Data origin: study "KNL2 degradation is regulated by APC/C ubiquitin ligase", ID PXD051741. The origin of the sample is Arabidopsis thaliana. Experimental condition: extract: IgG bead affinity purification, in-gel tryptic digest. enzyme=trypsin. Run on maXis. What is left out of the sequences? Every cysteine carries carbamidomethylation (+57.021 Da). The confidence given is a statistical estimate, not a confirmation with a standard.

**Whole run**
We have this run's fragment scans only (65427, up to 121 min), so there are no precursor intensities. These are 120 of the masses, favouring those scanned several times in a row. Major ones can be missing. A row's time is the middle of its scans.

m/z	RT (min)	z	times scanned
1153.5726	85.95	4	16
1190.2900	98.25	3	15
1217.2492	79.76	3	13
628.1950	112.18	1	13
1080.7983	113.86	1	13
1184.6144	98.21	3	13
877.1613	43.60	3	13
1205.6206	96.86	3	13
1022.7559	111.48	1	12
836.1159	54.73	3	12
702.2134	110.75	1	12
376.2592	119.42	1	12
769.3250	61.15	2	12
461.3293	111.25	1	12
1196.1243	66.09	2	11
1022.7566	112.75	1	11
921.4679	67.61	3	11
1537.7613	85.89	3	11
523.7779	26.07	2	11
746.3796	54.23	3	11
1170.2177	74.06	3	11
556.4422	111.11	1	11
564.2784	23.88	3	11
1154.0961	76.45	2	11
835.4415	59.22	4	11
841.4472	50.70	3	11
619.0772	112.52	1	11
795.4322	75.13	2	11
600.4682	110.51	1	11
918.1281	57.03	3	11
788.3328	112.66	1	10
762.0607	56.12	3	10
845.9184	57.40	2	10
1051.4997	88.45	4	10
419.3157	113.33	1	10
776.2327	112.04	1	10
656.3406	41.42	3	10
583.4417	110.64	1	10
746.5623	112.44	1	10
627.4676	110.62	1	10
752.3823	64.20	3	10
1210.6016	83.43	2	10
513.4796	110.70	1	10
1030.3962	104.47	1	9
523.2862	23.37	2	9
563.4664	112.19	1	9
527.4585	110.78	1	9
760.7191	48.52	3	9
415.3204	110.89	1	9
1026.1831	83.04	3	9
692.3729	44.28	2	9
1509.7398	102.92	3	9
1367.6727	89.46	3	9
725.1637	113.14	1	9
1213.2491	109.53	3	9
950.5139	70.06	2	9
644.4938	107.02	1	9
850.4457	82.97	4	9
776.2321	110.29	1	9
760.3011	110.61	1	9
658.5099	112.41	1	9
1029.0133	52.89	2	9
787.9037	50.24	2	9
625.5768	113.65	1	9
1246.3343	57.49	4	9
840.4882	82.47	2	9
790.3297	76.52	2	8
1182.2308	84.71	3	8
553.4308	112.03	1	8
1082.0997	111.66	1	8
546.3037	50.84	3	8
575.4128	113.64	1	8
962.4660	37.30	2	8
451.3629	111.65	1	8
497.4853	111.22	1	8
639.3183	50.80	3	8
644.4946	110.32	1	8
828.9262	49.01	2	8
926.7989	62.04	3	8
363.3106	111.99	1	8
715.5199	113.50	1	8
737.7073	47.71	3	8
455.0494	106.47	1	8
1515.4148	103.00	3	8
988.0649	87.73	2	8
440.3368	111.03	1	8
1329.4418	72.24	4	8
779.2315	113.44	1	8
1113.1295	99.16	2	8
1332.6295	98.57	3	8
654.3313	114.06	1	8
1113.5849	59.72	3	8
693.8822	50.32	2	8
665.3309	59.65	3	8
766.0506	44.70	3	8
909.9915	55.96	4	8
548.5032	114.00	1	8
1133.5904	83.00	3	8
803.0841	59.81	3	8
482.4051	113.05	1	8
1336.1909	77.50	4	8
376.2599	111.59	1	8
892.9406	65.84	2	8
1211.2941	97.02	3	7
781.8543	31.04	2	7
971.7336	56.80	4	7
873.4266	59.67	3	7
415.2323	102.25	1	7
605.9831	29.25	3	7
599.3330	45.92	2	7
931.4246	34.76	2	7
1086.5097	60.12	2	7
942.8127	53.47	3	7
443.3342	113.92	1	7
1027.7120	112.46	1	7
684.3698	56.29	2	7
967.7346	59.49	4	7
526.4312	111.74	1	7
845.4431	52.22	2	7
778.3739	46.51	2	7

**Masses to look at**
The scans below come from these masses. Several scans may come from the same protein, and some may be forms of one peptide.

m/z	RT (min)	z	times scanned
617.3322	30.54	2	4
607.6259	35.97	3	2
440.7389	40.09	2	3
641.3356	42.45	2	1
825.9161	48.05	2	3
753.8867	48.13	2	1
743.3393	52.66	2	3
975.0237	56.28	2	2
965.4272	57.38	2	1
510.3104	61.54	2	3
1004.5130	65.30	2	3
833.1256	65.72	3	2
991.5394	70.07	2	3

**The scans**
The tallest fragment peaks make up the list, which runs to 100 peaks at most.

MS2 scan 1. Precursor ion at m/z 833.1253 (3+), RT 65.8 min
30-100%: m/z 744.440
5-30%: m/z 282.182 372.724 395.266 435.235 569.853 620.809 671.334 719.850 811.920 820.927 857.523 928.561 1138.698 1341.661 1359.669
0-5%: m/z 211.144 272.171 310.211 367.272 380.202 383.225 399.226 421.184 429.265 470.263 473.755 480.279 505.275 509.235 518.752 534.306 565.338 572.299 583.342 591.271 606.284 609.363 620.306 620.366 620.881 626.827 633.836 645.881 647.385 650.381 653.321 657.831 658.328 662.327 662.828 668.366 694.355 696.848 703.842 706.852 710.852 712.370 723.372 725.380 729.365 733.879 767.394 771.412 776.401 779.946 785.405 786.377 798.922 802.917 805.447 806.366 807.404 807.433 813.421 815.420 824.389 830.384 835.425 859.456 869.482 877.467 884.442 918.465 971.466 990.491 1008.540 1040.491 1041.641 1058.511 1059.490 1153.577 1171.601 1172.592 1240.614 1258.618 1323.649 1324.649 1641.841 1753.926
Fragment matches: internal-PL = 211.144; y2 = 272.171; internal-PLA = 282.182; internal-PLV = 310.211; y6^2 = 372.724; internal-PLAI = 395.266; internal-LSTP = 399.226; b3 = 421.184; y7^2 = 429.265; y3 = 435.235; y4 = 534.306; y10^2 = 569.853; b11-H2O^2 = 620.809; y5 = 647.385; b12-H2O^2 = 671.334; y6 = 744.440; b14-H2O^2 = 776.401; b14^2 = 785.405; b15-H2O^2 = 811.920; b15^2 = 820.927; y7 = 857.523; b16^2 = 877.467; b7 = 884.442; y8 = 928.561; b8 = 971.466; b9-H2O = 1040.491; y9 = 1041.641; b9 = 1058.511; y10 = 1138.698; b10-H2O = 1153.577; b11-H2O = 1240.614; b11 = 1258.618; b12-H2O = 1341.661; b12 = 1359.669; b16 = 1753.926
Top candidate: SFWINHVSSLSTPLAIPLVYPR
Confidence in the match: 0.95

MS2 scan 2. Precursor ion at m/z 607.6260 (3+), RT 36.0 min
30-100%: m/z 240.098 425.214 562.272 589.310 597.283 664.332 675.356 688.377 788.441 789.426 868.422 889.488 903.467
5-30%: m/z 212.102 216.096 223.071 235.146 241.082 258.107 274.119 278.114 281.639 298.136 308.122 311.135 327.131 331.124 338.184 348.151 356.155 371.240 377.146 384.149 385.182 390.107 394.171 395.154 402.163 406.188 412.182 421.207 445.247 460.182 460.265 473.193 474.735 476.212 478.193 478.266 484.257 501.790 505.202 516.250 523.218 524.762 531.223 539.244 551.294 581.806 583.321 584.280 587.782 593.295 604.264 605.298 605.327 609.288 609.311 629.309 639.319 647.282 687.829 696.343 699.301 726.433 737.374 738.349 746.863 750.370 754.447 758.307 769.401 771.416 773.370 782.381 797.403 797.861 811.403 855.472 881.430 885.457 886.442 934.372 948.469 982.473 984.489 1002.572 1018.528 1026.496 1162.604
Fragment matches: b2-H2O = 240.098; b2-NH3 = 241.082; b2 = 258.107; y4^2 = 281.639; b3-H2O = 311.135; internal-TND = 331.124; y2 = 338.184; internal-NDC = 390.107; internal-ATND = 402.163; b4-H2O = 412.182; y3 = 425.214; y7^2 = 445.247; y8^2 = 501.790; y4 = 562.272; y9^2 = 581.806; y10^2 = 639.319; y5 = 675.356; y11-NH3^2 = 687.829; y11^2 = 696.343; y12-NH3^2 = 738.349; y12^2 = 746.863; y6-NH3 = 771.416; y13-H2O^2 = 773.370; y13^2 = 782.381; y6 = 788.441; y7 = 889.488; y8 = 1002.572; y9 = 1162.604
Top candidate: EQATNDCITILHSYR
Confidence in the match: 0.99

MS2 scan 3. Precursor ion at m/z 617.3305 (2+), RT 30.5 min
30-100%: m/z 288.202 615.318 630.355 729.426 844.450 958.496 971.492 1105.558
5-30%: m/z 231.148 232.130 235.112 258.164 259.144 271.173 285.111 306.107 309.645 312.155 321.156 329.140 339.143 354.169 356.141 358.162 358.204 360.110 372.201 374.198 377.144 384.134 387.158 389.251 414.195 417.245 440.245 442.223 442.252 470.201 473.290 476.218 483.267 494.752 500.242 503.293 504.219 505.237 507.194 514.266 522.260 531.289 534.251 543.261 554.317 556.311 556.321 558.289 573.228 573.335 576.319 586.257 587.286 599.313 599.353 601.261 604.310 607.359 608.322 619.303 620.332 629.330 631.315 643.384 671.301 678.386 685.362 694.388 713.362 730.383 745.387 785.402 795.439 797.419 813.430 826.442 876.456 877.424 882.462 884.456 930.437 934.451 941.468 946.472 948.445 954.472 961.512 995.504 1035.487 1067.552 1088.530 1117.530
Fragment matches: b2-H2O = 258.164; b2-NH3 = 259.144; y2-NH3 = 271.173; y2 = 288.202; b3-H2O = 372.201; internal-FND = 377.144; y3 = 417.245; b4 = 505.237; y4-NH3 = 514.266; y4 = 531.289; b5-NH3 = 587.286; b5 = 604.310; precursor-H2O^2 = 608.322; y5 = 630.355; b6-H2O = 685.362; y6 = 729.426; y7-H2O = 826.442; y7 = 844.450; y8-NH3 = 941.468; b8 = 946.472; y8 = 958.496; y9-NH3 = 1088.530; y9 = 1105.558
Top candidate: KFNDVVNEIR
Confidence in the match: 0.99

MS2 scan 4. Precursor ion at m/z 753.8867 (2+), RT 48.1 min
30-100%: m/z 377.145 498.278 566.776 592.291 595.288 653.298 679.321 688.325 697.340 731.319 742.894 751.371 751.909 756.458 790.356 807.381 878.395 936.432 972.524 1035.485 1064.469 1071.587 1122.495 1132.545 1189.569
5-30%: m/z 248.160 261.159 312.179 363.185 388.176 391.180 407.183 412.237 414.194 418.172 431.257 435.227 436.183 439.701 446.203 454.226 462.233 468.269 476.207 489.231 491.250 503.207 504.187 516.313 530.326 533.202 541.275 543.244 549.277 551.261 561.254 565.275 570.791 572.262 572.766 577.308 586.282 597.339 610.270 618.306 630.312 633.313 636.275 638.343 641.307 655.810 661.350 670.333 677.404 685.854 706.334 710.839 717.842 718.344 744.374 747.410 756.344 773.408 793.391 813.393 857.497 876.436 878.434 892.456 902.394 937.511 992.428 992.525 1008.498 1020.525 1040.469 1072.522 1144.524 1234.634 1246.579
Fragment matches: y2 = 312.179; b5-H2O = 418.172; b5 = 436.183; y4 = 498.278; y5 = 597.339; y11^2 = 661.350; y7 = 857.497; y8 = 972.524; y9 = 1071.587; y10 = 1234.634
Top candidate: GGASYVDFLVSVHR
Confidence in the match: 0.90

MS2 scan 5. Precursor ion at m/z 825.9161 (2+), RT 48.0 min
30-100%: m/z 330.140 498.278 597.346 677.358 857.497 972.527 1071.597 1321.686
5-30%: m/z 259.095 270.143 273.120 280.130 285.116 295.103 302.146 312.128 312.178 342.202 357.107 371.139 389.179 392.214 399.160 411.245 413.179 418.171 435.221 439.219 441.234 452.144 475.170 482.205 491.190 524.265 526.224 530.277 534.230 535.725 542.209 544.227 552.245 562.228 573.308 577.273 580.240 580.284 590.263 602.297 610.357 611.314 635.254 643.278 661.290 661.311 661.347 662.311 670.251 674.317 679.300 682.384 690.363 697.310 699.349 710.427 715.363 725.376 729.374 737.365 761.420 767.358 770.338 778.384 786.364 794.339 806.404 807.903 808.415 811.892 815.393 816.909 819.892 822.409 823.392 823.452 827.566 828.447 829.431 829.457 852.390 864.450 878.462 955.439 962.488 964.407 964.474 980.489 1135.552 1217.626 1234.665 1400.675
Relative to scan 4, the neutral mass is about 144.06 Da heavier. The peaks in common include that scan's y2, y4, y5, y7, y8, y9 and y11^2. Shifted by that mass: scan 4's b5 to 580.240 (b7 here).
Fragment matches: internal-SGGA = 273.120; a5 = 302.146; b5-H2O = 312.128; y2 = 312.178; b5 = 330.140; b6-H2O = 399.160; y3 = 411.245; y4 = 498.278; b7-H2O = 562.228; b7 = 580.240; y5 = 597.346; b8-H2O = 661.290; y11^2 = 661.347; b8 = 679.300; y6 = 710.427; y13^2 = 725.376; b9 = 794.339; precursor-H2O^2 = 816.909; y7 = 857.497; y8 = 972.527; y9 = 1071.597; b12-H2O = 1135.552; y10-NH3 = 1217.626; y10 = 1234.665; y11 = 1321.686
Top candidate: GSGGASYVDFLVSVHR
Confidence in the match: 0.99

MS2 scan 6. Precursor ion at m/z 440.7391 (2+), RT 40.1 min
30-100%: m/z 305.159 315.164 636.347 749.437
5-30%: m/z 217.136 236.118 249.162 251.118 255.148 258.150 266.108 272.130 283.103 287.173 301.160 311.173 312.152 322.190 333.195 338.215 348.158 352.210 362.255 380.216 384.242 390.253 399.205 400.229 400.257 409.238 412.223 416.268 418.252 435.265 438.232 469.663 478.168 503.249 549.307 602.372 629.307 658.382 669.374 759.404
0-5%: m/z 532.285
Fragment matches: a2 = 217.136; y2-NH3 = 305.159; internal-LSN = 315.164; y2 = 322.190; y3-NH3 = 418.252; y3 = 435.265; y4-NH3 = 532.285; y4 = 549.307; y5 = 636.347; y6 = 749.437
Top candidate: MLSNLFR
Confidence in the match: 0.99

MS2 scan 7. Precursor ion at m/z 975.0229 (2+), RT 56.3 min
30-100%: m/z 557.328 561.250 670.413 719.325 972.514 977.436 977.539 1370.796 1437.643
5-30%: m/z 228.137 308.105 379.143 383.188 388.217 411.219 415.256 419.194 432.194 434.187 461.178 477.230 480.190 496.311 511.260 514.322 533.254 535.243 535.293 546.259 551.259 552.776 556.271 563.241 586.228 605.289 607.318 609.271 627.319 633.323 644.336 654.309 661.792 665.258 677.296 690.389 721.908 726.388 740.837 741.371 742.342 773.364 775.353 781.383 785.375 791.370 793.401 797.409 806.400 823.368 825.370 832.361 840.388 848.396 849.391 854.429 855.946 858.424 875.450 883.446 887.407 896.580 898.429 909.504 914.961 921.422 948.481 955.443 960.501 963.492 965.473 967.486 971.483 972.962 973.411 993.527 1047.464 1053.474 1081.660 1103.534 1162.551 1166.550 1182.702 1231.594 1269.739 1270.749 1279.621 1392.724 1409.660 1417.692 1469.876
Fragment matches: b2 = 308.105; b3 = 379.143; internal-CATV = 432.194; b4 = 480.190; y5 = 557.328; b5-H2O = 561.250; y6 = 670.413; y8 = 896.580; b10 = 1053.474; y10 = 1081.660; b11 = 1166.550; y11 = 1182.702; y12 = 1269.739; b12 = 1279.621; y13 = 1370.796; b13 = 1392.724
Top candidate: FCATVTSTGQLILPEALK
Confidence in the match: 0.99

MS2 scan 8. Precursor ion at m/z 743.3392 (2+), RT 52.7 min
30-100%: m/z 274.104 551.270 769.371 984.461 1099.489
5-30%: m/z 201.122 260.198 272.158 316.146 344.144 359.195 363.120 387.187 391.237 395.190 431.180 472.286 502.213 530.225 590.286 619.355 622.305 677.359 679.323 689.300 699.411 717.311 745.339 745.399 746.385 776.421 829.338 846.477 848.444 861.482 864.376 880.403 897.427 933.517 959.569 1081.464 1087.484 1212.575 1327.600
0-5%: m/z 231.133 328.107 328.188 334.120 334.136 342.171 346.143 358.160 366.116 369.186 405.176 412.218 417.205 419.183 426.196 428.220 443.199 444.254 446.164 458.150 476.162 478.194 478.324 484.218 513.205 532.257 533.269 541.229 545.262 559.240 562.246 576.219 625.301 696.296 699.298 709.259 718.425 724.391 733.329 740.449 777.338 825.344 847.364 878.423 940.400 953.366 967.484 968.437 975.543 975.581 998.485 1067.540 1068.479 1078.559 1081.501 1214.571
Fragment matches: y2 = 260.198; b3 = 274.104; internal-DLD = 344.144; a4 = 359.195; b4 = 387.187; y3 = 391.237; internal-DLDS = 431.180; internal-DSQF = 478.194; y8-NH3^2 = 484.218; b5 = 502.213; y4 = 551.270; y5 = 622.305; b7-H2O = 699.298; b7 = 717.311; y6 = 769.371; b8 = 864.376; y7-NH3 = 880.403; y7 = 897.427; y8 = 984.461; y9 = 1099.489; y10 = 1212.575; y11 = 1327.600
Top candidate: SADLDSQFACMLK
Confidence in the match: 0.99

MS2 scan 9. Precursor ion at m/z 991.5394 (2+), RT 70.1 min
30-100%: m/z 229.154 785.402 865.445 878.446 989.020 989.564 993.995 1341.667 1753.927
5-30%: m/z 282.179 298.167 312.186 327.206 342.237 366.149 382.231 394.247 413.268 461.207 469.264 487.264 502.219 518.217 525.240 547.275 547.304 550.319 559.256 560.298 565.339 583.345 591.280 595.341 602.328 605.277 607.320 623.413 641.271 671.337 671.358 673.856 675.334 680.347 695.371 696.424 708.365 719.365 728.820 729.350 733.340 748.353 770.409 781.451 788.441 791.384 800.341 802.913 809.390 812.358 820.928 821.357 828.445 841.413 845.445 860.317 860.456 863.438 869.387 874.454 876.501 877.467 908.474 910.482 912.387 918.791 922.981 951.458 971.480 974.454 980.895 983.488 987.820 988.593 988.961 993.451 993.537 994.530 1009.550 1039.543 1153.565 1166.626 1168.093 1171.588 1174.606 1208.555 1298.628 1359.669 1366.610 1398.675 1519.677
Compared with scan 1, the neutral mass is about 515.29 Da lighter. Recurring here: that scan's b8, b12, b14^2, b15^2, b16 and b16^2. Shifted by that mass: that scan's y6 to 229.154 (y2 here), y7 to 342.237 (y3 here), y10 to 623.413 (y6 here).
Fragment matches: y2 = 229.154; internal-PLA = 282.179; y3 = 342.237; y6 = 623.413; b12-H2O^2 = 671.337; y15^2 = 781.451; b14^2 = 785.402; b15^2 = 820.928; b16^2 = 877.467; b8 = 971.480; b10 = 1171.588; b12-H2O = 1341.667; b12 = 1359.669; b16 = 1753.927
Top candidate: SFWINHVSSLSTPLAIPL
Confidence in the match: 0.80

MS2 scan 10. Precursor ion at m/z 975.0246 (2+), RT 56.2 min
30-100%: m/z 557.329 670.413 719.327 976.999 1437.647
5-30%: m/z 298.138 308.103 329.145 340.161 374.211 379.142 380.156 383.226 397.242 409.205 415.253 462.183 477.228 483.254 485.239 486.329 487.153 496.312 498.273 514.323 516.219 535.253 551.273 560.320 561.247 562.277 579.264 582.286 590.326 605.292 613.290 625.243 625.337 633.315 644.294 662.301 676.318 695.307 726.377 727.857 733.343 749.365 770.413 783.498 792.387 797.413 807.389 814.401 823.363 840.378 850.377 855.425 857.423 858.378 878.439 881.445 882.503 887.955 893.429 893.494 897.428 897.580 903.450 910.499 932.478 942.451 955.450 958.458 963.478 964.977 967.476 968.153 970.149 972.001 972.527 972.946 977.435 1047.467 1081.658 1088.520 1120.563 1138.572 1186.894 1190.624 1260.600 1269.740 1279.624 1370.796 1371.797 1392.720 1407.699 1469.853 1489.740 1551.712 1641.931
Same precursor as scan 7 and at about the same time. Recurring here: scan 7's b3, b12, b13, y5, y6, y10, y12 and y13.
Fragment matches: internal-PEA = 298.138; b2 = 308.103; b3 = 379.142; b4-H2O = 462.183; y5 = 557.329; b5-H2O = 561.247; b5 = 579.264; b6-H2O = 662.301; y6 = 670.413; y7 = 783.498; b8-H2O = 850.377; y10 = 1081.658; y12 = 1269.740; b12 = 1279.624; y13 = 1370.796; y13 13C = 1371.797; b13 = 1392.720; y14 = 1469.853; y16 = 1641.931
Top candidate: FCATVTSTGQLILPEALK
Confidence in the match: 0.99

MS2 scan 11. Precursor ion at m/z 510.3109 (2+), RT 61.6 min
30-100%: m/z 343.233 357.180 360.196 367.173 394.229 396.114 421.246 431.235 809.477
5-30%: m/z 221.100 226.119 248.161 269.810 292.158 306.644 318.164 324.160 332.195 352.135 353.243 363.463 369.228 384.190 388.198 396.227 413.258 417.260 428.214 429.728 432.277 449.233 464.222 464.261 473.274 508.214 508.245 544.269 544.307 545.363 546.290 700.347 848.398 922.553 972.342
Fragment matches: y2 = 248.161; y3-H2O = 343.233; y7-H2O^2 = 396.227; y4 = 432.277; y5 = 545.363; y7 = 809.477; y8 = 922.553
Top candidate: PLYTLALTK
Confidence in the match: 0.80

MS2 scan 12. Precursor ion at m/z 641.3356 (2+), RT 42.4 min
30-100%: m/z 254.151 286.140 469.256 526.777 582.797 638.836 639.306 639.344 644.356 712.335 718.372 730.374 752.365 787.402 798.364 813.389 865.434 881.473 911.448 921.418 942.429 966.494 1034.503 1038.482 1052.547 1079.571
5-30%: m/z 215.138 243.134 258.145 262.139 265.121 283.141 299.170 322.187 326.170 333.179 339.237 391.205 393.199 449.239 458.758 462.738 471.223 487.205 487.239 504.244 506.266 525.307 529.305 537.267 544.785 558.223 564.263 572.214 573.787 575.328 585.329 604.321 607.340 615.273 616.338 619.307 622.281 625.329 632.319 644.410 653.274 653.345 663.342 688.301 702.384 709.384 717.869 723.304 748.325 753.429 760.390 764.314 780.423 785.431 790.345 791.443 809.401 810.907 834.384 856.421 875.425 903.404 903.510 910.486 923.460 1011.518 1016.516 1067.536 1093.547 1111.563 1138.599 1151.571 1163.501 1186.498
Fragment matches: b3-H2O = 254.151; y11-NH3^2 = 604.321; precursor-H2O^2 = 632.319; y6 = 709.384; y7 = 780.423; b8 = 834.384; y8 = 881.473; b9-H2O = 903.404; b9 = 921.418; b10-H2O = 1016.516; b10 = 1034.503; y10-H2O = 1093.547; y10 = 1111.563
Top candidate: GITETAFNSLTK
Confidence in the match: 0.90
Likely also present: NALYAVHLDYGSSPVGTR [z=3] - b3 = 299.170; y5 = 529.305; y6 = 616.338; y8 = 760.390; y10 = 1038.482

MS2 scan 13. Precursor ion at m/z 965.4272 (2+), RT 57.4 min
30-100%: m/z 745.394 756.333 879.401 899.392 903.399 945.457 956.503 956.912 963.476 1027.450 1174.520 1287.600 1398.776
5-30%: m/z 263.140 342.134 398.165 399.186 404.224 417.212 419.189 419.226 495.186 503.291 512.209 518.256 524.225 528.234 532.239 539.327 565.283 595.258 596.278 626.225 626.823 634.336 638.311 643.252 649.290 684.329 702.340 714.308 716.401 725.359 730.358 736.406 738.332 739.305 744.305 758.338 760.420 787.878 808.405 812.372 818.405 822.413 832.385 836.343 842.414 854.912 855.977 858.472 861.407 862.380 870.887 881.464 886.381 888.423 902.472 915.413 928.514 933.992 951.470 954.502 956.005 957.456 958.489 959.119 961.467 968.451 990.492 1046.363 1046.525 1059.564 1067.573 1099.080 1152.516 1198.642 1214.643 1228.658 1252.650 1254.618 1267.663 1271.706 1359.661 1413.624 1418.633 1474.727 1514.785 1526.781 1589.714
Fragment matches: b5 = 398.165; y3 = 419.189; b6-NH3 = 495.186; b6 = 512.209; y4 = 518.256; b7-NH3 = 626.225; b7 = 643.252; y5 = 649.290; b8-H2O = 738.332; b8-NH3 = 739.305; b8 = 756.333; y12-NH3^2 = 758.338; y15-NH3^2 = 870.887; y15^2 = 879.401; b9-NH3 = 886.381; y7 = 899.392; b9 = 903.399; precursor-NH3^2 = 956.912; y8 = 1027.450; y9 = 1174.520; y10 = 1287.600; y11 = 1418.633; y13 = 1589.714
Top candidate: GDPAGNMLFQSYMVEDR
Confidence in the match: 0.99

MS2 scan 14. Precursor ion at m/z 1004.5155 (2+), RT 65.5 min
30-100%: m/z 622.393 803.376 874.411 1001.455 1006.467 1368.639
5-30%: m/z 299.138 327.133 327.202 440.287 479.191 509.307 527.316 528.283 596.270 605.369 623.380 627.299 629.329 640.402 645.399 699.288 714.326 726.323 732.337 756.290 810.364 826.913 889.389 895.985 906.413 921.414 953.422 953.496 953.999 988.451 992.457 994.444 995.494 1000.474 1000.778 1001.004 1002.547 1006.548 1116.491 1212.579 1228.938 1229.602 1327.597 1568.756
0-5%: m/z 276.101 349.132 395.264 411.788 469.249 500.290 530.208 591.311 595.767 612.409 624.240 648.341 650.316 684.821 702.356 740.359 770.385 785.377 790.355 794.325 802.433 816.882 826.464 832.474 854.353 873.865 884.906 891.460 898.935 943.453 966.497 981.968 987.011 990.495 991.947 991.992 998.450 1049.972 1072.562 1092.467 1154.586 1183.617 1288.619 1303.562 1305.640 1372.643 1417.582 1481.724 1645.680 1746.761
Fragment matches: b3 = 327.202; b4 = 440.287; b5-H2O = 509.307; b5 = 527.316; a6 = 612.409; b6-H2O = 622.393; b6-NH3 = 623.380; b6 = 640.402; y11^2 = 684.821; y11 = 1368.639; y12 = 1481.724; y13 = 1568.756
Top candidate: VLNLSIPCTNM(+15.99)LSNLFR
Confidence in the match: 0.90
Likely also present: YYPTAEEVYGEDVETLVM(+15.99)DEDEQPLEQPIIKPVR [z=4] - b2 = 327.133; b5 = 596.270; b7 = 854.353; b8 = 953.422; b9 = 1116.491; b12 = 1417.582; b14 = 1645.680

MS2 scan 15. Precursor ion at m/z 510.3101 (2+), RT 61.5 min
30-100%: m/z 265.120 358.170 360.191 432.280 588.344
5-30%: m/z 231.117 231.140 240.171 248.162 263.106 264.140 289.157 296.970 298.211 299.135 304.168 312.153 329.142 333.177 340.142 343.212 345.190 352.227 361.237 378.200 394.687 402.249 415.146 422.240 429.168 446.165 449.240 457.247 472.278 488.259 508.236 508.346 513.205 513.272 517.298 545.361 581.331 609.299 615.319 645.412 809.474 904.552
Fragment matches: y2 = 248.162; y4 = 432.280; b4-H2O = 457.247; y5 = 545.361; b5 = 588.344; y7 = 809.474; y8-H2O = 904.552
Top candidate: PLYTLALTK
Confidence in the match: 0.98

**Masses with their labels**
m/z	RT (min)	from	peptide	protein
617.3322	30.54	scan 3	KFNDVVNEIR	SEC24B
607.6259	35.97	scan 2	EQATNDCITILHSYR	SEC24B
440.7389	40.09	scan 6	MLSNLFR	SEC24B (or a close relative)
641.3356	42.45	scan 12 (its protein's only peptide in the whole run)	GITETAFNSLTK	RNA helicase (A0A5S9WQP2) (rests on one peptide)
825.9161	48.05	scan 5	GSGGASYVDFLVSVHR	SEC24B
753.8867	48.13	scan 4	GGASYVDFLVSVHR	SEC24B
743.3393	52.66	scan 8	SADLDSQFACMLK	SEC24B
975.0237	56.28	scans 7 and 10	FCATVTSTGQLILPEALK	SEC24B
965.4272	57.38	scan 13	GDPAGNMLFQSYMVEDR	SEC24B
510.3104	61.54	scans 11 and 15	PLYTLALTK	SEC24B (or a close relative)
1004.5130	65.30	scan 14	VLNLSIPCTNM(+15.99)LSNLFR	SEC24B
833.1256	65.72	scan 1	SFWINHVSSLSTPLAIPLVYPR	SEC24B
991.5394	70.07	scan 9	SFWINHVSSLSTPLAIPL (uncertain)	SEC24B, if the peptide is right

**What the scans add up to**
- Scans 1, 2, 3, 4, 5, 6, 7, 8, 10, 13, 14 and 15: 11 peptides of Protein transport protein SEC24 B (SEC24B, Q9M291). These scans cover residues 826-855, 871-885, 887-904, 907-915, 929-950, 1033-1042 and 1057-1089 of its 1096 residues. 2 of the peptides could also come from a close relative. Scans 9 and 11 may belong here too.